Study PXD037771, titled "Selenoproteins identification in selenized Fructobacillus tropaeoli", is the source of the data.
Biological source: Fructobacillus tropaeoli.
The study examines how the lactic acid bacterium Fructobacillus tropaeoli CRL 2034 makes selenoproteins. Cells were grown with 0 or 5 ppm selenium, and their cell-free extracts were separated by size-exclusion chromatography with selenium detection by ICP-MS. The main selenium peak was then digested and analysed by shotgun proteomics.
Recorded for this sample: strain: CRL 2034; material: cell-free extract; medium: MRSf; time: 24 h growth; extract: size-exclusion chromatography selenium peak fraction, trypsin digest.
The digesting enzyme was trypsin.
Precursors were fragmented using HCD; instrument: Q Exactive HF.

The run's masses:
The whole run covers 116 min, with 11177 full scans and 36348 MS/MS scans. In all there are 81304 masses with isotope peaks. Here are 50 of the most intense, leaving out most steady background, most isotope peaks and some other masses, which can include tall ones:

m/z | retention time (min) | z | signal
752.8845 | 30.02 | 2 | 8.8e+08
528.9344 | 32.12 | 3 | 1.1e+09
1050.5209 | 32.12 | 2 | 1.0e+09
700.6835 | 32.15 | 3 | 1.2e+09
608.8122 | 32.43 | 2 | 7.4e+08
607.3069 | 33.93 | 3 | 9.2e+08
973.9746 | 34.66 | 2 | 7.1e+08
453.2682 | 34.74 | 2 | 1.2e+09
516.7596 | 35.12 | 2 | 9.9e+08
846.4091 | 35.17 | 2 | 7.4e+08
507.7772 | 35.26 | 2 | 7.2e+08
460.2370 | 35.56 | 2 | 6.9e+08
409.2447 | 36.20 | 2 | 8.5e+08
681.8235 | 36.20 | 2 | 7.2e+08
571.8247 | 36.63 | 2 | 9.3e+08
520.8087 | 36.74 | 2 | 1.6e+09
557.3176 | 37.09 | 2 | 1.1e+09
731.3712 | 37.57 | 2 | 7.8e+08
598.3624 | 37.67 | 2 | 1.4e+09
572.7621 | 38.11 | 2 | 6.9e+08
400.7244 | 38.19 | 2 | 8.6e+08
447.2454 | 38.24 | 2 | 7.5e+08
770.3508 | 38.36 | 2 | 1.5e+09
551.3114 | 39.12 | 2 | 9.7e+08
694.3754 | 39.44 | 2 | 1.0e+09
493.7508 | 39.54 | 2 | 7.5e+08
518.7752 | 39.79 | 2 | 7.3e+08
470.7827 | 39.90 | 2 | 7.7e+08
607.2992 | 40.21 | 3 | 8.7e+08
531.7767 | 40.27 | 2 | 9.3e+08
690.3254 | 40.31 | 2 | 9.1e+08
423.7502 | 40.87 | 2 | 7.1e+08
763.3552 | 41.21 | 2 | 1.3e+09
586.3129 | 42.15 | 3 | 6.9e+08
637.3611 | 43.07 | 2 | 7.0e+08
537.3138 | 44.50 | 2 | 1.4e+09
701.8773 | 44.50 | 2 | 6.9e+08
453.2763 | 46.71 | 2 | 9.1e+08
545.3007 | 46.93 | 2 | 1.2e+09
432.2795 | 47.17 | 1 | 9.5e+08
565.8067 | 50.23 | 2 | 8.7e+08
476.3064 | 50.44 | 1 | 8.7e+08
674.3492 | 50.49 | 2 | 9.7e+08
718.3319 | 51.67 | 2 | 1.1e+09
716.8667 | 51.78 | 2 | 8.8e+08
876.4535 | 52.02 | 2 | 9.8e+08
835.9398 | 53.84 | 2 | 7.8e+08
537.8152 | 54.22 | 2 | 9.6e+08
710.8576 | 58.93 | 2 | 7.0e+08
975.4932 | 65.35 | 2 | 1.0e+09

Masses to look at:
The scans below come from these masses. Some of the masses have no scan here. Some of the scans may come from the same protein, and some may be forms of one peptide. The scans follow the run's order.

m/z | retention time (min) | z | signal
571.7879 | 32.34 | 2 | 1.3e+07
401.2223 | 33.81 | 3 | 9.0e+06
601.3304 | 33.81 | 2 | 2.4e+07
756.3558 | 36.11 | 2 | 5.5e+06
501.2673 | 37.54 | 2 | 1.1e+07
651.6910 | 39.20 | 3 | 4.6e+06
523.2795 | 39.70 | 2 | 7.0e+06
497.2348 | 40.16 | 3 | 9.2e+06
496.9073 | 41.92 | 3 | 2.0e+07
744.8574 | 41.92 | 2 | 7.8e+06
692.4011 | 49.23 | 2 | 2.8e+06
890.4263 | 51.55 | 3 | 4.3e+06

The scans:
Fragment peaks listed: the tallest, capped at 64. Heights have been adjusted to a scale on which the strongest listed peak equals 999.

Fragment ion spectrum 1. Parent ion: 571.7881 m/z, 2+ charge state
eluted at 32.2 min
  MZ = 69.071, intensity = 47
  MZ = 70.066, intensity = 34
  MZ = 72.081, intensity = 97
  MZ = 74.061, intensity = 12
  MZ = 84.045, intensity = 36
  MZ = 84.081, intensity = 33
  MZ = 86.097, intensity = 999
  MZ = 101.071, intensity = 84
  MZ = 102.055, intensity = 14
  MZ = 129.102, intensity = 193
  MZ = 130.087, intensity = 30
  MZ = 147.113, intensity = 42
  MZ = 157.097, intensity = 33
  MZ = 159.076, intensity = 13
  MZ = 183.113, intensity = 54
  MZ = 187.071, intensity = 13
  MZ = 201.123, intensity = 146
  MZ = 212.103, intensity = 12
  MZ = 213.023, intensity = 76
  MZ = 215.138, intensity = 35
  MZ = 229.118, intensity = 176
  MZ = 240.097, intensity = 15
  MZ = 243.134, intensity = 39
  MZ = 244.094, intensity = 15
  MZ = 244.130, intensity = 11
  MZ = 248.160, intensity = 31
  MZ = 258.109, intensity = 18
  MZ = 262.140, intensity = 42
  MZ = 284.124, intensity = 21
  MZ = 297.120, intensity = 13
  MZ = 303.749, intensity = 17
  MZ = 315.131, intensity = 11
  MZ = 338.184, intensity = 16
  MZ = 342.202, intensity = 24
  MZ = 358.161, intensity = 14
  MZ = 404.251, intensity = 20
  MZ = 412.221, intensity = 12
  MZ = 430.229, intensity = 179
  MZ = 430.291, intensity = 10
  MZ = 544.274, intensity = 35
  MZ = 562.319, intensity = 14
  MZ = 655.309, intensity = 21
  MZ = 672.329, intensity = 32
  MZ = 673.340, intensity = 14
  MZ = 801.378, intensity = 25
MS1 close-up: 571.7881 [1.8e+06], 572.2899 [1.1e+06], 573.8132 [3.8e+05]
Marked peaks:
147.113 y1 +K
262.140 y2 +D
430.229 y4 +PA
544.274 y5 +N
672.329 y6 +Q
801.378 y7 +E
229.118 b2 +ID
342.202 b3 +I
129.102 y1-H2O
130.087 y1-NH3
244.130 y2-H2O
412.221 y4-H2O
655.309 y6-NH3
201.123 a2
159.076 AD-CO internal
187.071 AD internal
212.103 NP internal
215.138 IE-CO internal
240.097 EQ-H2O internal
243.134 IE internal
258.109 EQ internal
284.124 PAD internal
358.161 DIE internal
70.066 imm(P)
84.045 imm(E-H2O)
84.081 imm(K-NH3)
86.097 imm(L/I)
101.071 imm(Q)
102.055 imm(E)
Match: IDIEQNPADK
Certainty: 0.99

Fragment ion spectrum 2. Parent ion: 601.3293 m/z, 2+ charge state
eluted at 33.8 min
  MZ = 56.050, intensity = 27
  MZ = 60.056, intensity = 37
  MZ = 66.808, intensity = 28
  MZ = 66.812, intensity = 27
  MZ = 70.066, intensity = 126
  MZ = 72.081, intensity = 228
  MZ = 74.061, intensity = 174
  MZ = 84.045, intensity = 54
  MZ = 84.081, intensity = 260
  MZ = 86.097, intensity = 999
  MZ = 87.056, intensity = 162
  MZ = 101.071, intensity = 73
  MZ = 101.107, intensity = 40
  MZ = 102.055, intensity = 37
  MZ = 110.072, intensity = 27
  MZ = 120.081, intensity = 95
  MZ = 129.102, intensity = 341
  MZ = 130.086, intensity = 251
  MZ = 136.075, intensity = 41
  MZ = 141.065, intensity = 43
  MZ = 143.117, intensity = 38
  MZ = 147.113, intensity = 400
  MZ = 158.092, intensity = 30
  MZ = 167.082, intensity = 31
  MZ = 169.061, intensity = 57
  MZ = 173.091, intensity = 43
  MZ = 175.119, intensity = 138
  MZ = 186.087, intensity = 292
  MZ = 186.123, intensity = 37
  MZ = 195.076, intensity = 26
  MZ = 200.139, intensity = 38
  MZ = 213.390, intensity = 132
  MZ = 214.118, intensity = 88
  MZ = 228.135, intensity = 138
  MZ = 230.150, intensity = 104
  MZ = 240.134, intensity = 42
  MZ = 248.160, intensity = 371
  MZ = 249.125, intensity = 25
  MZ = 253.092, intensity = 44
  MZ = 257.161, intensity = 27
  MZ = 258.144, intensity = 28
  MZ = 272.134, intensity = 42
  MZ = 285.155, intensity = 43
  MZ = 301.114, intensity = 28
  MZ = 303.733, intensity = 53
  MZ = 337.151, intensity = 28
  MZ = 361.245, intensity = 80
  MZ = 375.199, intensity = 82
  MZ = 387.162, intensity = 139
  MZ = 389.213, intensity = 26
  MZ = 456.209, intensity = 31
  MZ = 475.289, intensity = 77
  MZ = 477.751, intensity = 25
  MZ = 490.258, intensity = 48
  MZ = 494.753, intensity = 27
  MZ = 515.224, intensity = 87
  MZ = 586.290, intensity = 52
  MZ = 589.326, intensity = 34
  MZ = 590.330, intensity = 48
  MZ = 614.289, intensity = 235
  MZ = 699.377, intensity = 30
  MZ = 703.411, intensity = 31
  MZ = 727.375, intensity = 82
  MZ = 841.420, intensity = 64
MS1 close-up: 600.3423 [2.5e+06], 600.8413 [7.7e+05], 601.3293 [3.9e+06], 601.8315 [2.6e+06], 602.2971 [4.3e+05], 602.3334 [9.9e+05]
Marked peaks:
147.113 y1 +K
248.160 y2 +T
361.245 y3 +L
475.289 y4 +N
272.134 b2 +RD
387.162 b3 +D
515.224 b4 +Q
614.289 b5 +V
727.375 b6 +I
841.420 b7 +N
477.751 b8(2+) +L
129.102 y1-H2O
130.086 y1-NH3
230.150 y2-H2O
699.377 a6
200.139 QV-CO internal
228.135 QV internal
72.081 imm(V)
74.061 imm(T)
84.045 imm(Q-NH3)
84.081 imm(K-NH3)
86.097 imm(L/I)
87.056 imm(N)
101.071 imm(Q)
101.107 imm(K)
Match: RDDQVINLTK
Certainty: 0.99

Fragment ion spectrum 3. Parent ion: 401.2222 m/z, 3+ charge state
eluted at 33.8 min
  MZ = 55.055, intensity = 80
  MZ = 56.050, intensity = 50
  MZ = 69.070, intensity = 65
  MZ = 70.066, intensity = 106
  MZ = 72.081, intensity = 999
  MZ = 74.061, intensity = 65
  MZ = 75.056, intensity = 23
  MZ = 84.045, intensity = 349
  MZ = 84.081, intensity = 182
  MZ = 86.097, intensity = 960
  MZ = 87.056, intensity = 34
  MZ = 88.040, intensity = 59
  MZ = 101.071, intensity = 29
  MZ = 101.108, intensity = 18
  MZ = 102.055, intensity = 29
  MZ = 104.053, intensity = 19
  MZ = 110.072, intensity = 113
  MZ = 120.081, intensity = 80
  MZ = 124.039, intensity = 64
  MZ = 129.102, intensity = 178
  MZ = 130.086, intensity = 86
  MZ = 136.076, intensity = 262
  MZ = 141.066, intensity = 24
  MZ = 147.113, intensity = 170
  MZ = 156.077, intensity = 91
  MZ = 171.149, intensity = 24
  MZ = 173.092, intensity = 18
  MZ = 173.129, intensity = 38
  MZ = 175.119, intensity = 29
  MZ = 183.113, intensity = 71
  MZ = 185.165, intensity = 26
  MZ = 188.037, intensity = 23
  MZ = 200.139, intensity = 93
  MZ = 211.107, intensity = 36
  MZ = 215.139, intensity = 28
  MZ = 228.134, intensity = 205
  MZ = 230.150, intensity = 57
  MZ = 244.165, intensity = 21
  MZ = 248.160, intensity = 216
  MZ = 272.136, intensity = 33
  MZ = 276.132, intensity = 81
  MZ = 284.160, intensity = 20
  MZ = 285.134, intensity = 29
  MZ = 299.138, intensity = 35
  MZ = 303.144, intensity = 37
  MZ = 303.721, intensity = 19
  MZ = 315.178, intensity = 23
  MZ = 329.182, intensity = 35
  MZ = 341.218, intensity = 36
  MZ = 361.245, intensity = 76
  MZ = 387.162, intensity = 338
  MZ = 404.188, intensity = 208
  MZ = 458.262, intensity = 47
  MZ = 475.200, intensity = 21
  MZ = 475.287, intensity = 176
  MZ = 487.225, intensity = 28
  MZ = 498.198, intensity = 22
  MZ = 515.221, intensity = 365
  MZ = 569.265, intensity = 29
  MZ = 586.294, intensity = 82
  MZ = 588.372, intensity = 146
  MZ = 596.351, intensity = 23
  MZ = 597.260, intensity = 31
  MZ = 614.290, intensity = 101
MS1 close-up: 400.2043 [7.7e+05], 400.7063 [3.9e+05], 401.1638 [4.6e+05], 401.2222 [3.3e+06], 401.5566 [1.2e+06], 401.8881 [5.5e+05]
The same neutral mass as scan 2, at another charge and at about the same time. Shared peaks include that scan's b2, b3, b4, b5, y1, y2, y3 and y4.
Marked peaks:
147.113 y1 +K
74.061 y1(2+)
248.160 y2 +T
361.245 y3 +L
475.287 y4 +N
588.372 y5 +I
272.136 b2 +RD
387.162 b3 +D
515.221 b4 +Q
614.290 b5 +V
129.102 y1-H2O
130.086 y1-NH3
230.150 y2-H2O
458.262 y4-NH3
498.198 b4-NH3
597.260 b5-NH3
299.138 b5-NH3(2+)
487.225 a4
586.294 a5
200.139 QV-CO internal
215.139 LT internal
228.134 QV internal
329.182 NLT internal
341.218 QVI internal
72.081 imm(V)
84.045 imm(Q-NH3)
84.081 imm(K-NH3)
86.097 imm(L/I)
87.056 imm(N)
88.040 imm(D)
101.071 imm(Q)
101.108 imm(K)
Match: RDDQVINLTK
Certainty: 0.99

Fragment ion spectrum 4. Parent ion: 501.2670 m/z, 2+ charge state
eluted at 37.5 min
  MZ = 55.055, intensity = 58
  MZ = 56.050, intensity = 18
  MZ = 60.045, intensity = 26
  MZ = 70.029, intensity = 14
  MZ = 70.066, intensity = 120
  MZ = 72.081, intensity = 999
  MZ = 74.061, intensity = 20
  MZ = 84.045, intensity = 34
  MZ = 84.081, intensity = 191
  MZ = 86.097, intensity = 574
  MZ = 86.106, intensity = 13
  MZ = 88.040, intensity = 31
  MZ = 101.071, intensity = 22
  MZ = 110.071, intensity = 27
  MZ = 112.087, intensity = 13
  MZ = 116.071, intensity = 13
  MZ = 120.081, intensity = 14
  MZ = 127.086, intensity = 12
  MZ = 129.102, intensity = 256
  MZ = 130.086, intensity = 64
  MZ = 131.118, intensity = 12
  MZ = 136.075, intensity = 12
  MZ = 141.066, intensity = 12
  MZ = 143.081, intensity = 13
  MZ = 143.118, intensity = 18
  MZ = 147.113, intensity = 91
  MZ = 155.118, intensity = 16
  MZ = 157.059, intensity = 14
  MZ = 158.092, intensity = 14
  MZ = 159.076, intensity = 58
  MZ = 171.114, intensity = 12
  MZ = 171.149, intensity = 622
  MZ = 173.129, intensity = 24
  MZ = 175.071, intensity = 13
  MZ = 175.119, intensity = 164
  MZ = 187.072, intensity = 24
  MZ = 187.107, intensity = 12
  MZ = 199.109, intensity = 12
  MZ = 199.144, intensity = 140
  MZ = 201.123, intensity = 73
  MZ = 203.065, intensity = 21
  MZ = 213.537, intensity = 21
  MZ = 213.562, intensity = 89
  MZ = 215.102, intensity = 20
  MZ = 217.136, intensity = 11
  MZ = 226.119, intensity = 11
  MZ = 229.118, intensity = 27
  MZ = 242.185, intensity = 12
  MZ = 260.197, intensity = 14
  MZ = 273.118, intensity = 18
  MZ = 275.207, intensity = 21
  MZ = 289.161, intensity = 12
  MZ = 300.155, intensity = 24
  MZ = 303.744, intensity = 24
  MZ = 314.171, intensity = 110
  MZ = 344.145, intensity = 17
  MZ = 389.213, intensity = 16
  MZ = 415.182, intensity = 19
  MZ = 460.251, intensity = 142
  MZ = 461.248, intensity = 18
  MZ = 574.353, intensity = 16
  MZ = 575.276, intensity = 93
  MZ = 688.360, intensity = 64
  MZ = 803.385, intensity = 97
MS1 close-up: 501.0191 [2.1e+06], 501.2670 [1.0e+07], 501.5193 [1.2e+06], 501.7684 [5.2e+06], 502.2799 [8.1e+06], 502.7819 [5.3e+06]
Marked peaks:
175.119 y1 +R
389.213 y3 +VD
460.251 y4 +A
575.276 y5 +D
688.360 y6 +I
803.385 y7 +D
199.144 b2 +VV
314.171 b3 +D
158.092 y1-NH3
273.118 y2-NH3
171.149 a2
143.118 AV-CO internal
159.076 DA-CO internal
171.114 AV internal
187.072 DA internal
187.107 VD-CO internal
201.123 DI-CO internal
215.102 VD internal
229.118 DI internal
300.155 IDA internal
344.145 DID internal
415.182 DIDA internal
72.081 imm(V)
86.097 imm(L/I)
88.040 imm(D)
112.087 imm(R-NH3)
Match: VVDIDAVDR
Certainty: 0.99

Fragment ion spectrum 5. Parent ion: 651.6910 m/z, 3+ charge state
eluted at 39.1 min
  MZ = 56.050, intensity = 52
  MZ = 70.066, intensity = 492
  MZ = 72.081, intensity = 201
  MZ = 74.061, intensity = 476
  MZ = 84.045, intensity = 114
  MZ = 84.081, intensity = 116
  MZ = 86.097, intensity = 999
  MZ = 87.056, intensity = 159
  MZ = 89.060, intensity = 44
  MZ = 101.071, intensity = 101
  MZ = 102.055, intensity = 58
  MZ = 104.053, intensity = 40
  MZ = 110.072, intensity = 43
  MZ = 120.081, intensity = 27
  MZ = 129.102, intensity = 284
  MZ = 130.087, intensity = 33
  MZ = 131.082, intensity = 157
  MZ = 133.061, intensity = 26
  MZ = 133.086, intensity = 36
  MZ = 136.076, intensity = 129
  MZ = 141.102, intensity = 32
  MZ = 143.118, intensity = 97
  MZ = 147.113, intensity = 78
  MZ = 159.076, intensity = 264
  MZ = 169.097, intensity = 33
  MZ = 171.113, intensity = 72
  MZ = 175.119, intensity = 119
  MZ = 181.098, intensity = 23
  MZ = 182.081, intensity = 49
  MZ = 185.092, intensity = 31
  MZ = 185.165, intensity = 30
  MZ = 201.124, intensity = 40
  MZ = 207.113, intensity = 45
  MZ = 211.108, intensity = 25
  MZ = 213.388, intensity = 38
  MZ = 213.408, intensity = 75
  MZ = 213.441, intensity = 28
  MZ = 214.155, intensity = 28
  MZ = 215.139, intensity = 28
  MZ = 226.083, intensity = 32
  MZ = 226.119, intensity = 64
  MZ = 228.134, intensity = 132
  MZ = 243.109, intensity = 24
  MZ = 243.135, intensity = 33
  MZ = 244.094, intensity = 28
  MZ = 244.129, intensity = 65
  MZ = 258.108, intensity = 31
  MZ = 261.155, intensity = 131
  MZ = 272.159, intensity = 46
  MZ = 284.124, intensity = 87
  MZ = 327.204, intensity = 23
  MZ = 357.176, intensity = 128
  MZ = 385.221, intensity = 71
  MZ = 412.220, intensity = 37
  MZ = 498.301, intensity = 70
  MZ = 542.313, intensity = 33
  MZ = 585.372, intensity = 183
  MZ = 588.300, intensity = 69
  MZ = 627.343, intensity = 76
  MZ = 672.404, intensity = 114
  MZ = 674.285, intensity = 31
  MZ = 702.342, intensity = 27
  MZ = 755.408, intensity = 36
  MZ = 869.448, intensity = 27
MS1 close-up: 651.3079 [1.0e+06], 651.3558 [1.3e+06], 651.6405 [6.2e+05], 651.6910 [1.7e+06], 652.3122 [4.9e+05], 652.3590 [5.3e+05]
Marked peaks:
175.119 y1 +R
585.372 y5
672.404 y6 +S
542.313 y10(2+)
385.221 b3 +RID
498.301 b4 +I
627.343 b5 +E
755.408 b6 +Q
869.448 b7 +N
284.124 PAD internal
412.220 PADK internal
70.066 imm(P)
84.045 imm(E-H2O)
84.081 imm(K-NH3)
86.097 imm(L/I)
87.056 imm(N)
101.071 imm(Q)
102.055 imm(E)
Match: RIDIEQNPADKSPSIIR picked at isotope +1
Certainty: 0.85

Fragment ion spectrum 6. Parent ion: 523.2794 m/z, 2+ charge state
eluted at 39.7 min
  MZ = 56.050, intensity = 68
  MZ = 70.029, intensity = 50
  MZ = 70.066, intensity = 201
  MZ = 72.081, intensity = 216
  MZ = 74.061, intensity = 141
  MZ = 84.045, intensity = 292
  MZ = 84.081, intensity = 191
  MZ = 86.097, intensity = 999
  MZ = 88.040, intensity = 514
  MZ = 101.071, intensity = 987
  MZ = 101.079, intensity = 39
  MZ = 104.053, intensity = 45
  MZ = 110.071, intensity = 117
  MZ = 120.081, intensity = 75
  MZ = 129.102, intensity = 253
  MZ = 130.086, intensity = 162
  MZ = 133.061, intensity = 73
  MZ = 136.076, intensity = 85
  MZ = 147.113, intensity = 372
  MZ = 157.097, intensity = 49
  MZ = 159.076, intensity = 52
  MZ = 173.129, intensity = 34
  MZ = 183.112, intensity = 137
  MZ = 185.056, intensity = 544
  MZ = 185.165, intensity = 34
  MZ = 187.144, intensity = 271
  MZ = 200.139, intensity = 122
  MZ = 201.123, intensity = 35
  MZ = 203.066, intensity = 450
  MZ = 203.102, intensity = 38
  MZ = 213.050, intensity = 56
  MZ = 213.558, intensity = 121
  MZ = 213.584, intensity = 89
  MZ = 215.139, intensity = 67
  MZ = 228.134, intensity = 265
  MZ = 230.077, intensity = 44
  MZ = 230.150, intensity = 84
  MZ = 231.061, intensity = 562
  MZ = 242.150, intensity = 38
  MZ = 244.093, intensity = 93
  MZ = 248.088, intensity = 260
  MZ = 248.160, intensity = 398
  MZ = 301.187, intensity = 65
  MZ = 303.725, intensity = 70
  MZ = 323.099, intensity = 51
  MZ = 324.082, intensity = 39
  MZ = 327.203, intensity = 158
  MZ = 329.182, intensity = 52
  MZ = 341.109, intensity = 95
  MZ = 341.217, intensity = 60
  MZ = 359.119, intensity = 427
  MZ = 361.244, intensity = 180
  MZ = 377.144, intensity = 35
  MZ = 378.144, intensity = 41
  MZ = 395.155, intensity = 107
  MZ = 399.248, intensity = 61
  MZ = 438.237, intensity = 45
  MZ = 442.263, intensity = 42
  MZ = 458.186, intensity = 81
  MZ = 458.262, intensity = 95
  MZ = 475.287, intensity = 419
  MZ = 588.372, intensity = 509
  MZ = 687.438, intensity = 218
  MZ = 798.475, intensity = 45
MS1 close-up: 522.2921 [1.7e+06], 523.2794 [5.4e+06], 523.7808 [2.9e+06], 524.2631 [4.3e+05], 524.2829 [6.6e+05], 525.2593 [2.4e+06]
Compared with scan 2, the neutral mass is about 156.10 Da lighter. Recurring here: scan 2's y1, y2, y3 and y4. Shifted by that mass: that scan's b3 to 231.061 (b2 here), b4 to 359.119 (b3 here), b5 to 458.186 (b4 here).
Marked peaks:
147.113 y1 +K
248.160 y2 +T
361.244 y3 +L
475.287 y4 +N
588.372 y5 +I
687.438 y6 +V
231.061 b2 +DD
359.119 b3 +Q
458.186 b4 +V
129.102 y1-H2O
130.086 y1-NH3
230.150 y2-H2O
458.262 y4-NH3
798.475 y7-NH3
399.248 y7-H2O(2+)
213.050 b2-H2O
341.109 b3-H2O
88.040 a1
203.066 a2
187.144 LT-CO internal
200.139 QV-CO internal
215.139 LT internal
228.134 QV internal
244.093 DQ internal
327.203 VIN internal
329.182 NLT internal
341.217 QVI internal
442.263 INLT internal
72.081 imm(V)
74.061 imm(T)
84.045 imm(Q-NH3)
84.081 imm(K-NH3)
86.097 imm(L/I)
101.071 imm(Q)
Match: DDQVINLTK
Certainty: 0.99

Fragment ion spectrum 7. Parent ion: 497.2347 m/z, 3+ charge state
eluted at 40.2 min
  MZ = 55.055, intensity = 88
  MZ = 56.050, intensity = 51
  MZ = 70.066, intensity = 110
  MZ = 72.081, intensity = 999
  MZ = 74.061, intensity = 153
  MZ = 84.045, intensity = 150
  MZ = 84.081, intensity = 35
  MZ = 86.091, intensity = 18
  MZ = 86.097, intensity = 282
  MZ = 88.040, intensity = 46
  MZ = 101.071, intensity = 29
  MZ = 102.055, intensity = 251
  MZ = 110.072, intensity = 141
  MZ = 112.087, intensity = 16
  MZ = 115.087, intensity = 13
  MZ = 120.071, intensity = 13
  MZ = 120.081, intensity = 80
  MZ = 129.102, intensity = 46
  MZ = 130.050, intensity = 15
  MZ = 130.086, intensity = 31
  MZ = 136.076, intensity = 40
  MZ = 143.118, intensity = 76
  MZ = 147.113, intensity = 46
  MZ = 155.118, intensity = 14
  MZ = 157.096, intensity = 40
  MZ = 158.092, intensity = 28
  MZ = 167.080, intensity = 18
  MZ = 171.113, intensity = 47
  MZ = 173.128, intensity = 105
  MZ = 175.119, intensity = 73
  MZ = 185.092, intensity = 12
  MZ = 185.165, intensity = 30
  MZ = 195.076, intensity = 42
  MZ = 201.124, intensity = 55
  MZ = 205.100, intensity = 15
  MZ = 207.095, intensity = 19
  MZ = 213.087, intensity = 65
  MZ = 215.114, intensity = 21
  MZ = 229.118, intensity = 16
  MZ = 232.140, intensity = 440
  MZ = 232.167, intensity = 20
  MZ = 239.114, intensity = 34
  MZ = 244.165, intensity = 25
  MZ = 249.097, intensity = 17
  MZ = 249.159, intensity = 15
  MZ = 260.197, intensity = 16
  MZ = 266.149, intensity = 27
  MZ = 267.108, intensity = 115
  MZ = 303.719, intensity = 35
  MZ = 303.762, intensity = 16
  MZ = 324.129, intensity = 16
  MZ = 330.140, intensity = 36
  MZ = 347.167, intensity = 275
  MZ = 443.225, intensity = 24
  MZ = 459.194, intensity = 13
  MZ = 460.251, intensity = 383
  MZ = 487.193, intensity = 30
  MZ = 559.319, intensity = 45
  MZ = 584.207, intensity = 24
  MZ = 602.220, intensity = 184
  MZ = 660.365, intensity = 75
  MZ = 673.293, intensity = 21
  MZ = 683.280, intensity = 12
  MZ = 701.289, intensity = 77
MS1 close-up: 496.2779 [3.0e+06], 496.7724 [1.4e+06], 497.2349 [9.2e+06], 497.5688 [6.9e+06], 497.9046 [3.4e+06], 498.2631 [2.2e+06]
Marked peaks:
175.119 y1 +R
232.140 y2 +G
347.167 y3 +N(+0.98)
460.251 y4 +L
559.319 y5 +V
660.365 y6 +T
267.108 b2 +HE
324.129 b3 +G
487.193 b4 +Y
602.220 b5 +D
701.289 b6 +V
158.092 y1-NH3
215.114 y2-NH3
330.140 y3-NH3
443.225 y4-NH3
249.097 b2-H2O
584.207 b5-H2O
683.280 b6-H2O
239.114 a2
673.293 a6
173.128 TV-CO internal
201.124 TV internal
229.118 VE internal
72.081 imm(V)
74.061 imm(T)
84.045 imm(E-H2O)
86.097 imm(L/I)
88.040 imm(D)
102.055 imm(E)
110.072 imm(H)
112.087 imm(R-NH3)
136.076 imm(Y)
Match: HEGYDVETVLN(+0.98)GR
Certainty: 0.99

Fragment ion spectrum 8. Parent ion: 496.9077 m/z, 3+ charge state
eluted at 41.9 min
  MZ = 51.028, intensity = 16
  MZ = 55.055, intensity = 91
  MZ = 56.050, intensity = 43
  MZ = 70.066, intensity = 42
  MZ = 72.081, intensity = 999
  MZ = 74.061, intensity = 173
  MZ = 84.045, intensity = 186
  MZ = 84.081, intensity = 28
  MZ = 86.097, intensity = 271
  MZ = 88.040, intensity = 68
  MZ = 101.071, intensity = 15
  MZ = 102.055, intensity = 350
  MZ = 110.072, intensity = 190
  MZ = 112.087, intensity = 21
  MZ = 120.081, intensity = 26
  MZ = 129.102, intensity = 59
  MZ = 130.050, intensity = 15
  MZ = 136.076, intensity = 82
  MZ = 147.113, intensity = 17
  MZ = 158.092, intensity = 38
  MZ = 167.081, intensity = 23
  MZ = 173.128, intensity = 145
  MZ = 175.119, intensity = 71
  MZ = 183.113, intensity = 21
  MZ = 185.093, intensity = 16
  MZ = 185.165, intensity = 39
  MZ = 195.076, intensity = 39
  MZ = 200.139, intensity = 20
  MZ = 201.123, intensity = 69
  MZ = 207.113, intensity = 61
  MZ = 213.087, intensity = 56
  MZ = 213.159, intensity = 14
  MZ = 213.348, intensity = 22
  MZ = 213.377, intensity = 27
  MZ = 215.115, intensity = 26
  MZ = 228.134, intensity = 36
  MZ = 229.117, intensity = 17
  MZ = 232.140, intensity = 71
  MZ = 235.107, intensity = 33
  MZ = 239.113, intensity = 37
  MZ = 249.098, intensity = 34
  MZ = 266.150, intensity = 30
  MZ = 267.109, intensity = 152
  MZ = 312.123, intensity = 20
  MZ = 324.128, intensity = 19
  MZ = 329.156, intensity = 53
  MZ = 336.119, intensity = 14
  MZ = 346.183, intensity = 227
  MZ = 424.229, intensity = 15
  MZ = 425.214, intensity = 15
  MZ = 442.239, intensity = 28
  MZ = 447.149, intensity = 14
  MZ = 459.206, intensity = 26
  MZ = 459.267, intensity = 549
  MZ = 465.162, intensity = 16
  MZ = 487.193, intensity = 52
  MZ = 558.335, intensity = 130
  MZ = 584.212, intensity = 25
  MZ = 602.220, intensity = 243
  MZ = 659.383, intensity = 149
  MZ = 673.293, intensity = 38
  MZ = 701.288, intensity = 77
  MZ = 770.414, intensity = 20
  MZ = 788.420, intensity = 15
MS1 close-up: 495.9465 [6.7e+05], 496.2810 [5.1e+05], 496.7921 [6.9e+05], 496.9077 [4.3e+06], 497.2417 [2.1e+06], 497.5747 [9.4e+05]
Relative to scan 7, this peptide measures about 0.98 Da lighter. Recurring here: scan 7's b2, b3, b4, b5, b6, y1 and y2. Moved by the same mass: scan 7's y3 to 346.183, y4 to 459.267, y5 to 558.335, y6 to 659.383.
Marked peaks:
175.119 y1 +R
232.140 y2 +G
346.183 y3 +N
459.267 y4 +L
558.335 y5 +V
659.383 y6 +T
788.420 y7 +E
267.109 b2 +HE
324.128 b3 +G
487.193 b4 +Y
602.220 b5 +D
701.288 b6 +V
158.092 y1-NH3
215.115 y2-NH3
329.156 y3-NH3
442.239 y4-NH3
770.414 y7-H2O
249.098 b2-H2O
584.212 b5-H2O
239.113 a2
673.293 a6
173.128 TV-CO internal
183.113 TV-H2O internal
185.165 VL-CO internal
200.139 LN-CO internal
201.123 TV internal
213.159 VL internal
228.134 LN internal
229.117 VE internal
336.119 GYD internal
465.162 EGYD internal
72.081 imm(V)
74.061 imm(T)
84.045 imm(E-H2O)
86.097 imm(L/I)
88.040 imm(D)
102.055 imm(E)
110.072 imm(H)
112.087 imm(R-NH3)
136.076 imm(Y)
Match: HEGYDVETVLNGR
Certainty: 0.99

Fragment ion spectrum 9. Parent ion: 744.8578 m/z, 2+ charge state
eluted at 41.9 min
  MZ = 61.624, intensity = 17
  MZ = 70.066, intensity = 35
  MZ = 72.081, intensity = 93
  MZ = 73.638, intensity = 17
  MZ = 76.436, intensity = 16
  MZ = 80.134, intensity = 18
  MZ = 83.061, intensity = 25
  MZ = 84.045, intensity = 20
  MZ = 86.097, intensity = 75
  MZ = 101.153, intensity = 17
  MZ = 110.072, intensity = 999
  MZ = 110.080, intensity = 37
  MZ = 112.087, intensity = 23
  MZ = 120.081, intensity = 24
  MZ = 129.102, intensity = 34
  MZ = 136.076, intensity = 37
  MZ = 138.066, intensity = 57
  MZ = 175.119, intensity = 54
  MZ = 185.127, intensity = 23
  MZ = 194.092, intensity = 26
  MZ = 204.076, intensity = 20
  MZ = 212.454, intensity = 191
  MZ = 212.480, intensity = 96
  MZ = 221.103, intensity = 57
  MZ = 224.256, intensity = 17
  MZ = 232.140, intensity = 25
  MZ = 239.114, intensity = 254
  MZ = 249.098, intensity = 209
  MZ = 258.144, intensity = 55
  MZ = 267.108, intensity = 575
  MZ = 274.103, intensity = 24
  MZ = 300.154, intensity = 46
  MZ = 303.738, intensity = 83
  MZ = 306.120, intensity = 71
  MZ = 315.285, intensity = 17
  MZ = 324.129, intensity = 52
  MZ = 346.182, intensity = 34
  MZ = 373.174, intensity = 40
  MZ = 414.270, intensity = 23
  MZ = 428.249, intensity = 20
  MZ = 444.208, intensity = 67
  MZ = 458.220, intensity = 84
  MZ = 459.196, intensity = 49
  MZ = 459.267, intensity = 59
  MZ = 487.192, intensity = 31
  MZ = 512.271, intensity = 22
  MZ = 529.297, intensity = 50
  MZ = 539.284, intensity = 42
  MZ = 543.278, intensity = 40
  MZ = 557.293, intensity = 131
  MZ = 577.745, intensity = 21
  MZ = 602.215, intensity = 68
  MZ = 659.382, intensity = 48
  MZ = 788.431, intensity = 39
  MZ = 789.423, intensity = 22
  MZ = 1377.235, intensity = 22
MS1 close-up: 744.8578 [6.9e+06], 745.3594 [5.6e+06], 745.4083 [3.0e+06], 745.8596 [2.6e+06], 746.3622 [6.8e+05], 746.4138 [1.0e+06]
Same neutral mass as scan 8, in a different charge state and at about the same time. Recurring here: that scan's b4, b5, y1, y2, y3, y4, y6 and y7.
Marked peaks:
175.119 y1 +R
232.140 y2 +G
346.182 y3 +N
459.267 y4 +L
659.382 y6 +TV
788.431 y7 +E
267.108 b2 +HE
324.129 b3 +G
487.192 b4 +Y
602.215 b5 +D
249.098 b2-H2O
306.120 b3-H2O
239.114 a2
459.196 a4
428.249 TVLN internal
72.081 imm(V)
84.045 imm(E-H2O)
86.097 imm(L/I)
110.072 imm(H)
112.087 imm(R-NH3)
136.076 imm(Y)
Match: HEGYDVETVLNGR
Certainty: 0.99

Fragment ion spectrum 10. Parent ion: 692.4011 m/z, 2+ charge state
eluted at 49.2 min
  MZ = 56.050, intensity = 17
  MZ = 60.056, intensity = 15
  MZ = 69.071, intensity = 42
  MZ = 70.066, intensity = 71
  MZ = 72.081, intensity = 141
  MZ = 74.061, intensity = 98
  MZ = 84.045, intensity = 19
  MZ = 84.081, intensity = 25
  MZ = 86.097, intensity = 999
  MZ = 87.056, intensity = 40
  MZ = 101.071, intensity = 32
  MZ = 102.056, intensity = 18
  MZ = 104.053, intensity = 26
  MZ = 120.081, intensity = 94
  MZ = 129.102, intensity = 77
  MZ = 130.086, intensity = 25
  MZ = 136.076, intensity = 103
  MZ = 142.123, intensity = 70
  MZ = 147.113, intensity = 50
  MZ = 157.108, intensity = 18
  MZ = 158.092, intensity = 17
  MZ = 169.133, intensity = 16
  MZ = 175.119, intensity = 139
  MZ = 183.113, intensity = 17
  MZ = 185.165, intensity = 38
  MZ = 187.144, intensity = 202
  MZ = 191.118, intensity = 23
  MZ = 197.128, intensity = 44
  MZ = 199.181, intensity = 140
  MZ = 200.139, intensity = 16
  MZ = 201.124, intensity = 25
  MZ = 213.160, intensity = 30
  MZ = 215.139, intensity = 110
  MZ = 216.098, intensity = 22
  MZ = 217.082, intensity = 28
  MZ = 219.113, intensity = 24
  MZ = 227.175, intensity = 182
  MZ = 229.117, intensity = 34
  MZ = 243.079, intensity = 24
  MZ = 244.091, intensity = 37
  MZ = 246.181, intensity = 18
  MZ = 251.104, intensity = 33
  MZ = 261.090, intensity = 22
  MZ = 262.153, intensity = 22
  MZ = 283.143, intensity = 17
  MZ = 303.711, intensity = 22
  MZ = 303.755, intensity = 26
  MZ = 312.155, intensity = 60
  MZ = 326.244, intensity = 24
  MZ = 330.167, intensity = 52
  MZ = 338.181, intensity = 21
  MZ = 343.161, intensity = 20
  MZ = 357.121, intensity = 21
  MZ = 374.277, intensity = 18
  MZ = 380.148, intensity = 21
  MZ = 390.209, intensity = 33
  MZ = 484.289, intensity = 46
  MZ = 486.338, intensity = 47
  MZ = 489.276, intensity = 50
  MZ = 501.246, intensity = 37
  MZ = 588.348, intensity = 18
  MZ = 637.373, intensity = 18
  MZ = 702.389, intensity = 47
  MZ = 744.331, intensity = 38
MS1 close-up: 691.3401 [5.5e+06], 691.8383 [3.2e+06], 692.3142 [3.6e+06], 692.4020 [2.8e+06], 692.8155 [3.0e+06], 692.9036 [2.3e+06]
Marked peaks:
175.119 y1 +R
262.153 y2 +S
390.209 y3 +Q
489.276 y4 +V
588.348 y5 +V
702.389 y6 +N
227.175 b2 +LL
326.244 b3 +V
157.108 y1-H2O
158.092 y1-NH3
199.181 a2
185.165 LV-CO internal
201.124 VE-CO internal
213.160 LV internal
216.098 QS internal
229.117 VE internal
244.091 EN internal
343.161 VEN internal
72.081 imm(V)
84.045 imm(E-H2O)
86.097 imm(L/I)
87.056 imm(N)
101.071 imm(Q)
102.056 imm(E)
Match: LLVENINVVQSR
Certainty: 0.99

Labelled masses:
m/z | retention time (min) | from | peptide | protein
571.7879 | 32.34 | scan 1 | IDIEQNPADK | OmpR family (A0A3F3H287)
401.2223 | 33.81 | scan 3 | RDDQVINLTK | OmpR family (A0A3F3H287)
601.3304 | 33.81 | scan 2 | RDDQVINLTK | OmpR family (A0A3F3H287)
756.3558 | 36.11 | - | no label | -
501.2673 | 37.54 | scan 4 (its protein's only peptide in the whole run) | VVDIDAVDR | rpiA (rests on one peptide)
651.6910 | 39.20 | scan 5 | RIDIEQNPADKSPSIIR picked at isotope +1 | OmpR family (A0A3F3H287)
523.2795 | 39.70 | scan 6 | DDQVINLTK | OmpR family (A0A3F3H287)
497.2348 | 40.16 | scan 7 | HEGYDVETVLN(+0.98)GR | OmpR family (A0A3F3H287)
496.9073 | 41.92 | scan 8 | HEGYDVETVLNGR | OmpR family (A0A3F3H287)
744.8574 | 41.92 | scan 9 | HEGYDVETVLNGR | OmpR family (A0A3F3H287)
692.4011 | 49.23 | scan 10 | LLVENINVVQSR | OmpR family (A0A3F3H287)
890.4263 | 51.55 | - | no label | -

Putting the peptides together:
- Scans 1, 2, 3, 5, 6, 7, 8, 9 and 10: 6 peptides of OmpR family (FTRO_0060220, A0A3F3H287). These scans cover residues 23-35, 118-134, 149-158 and 166-177 of its 229 residues.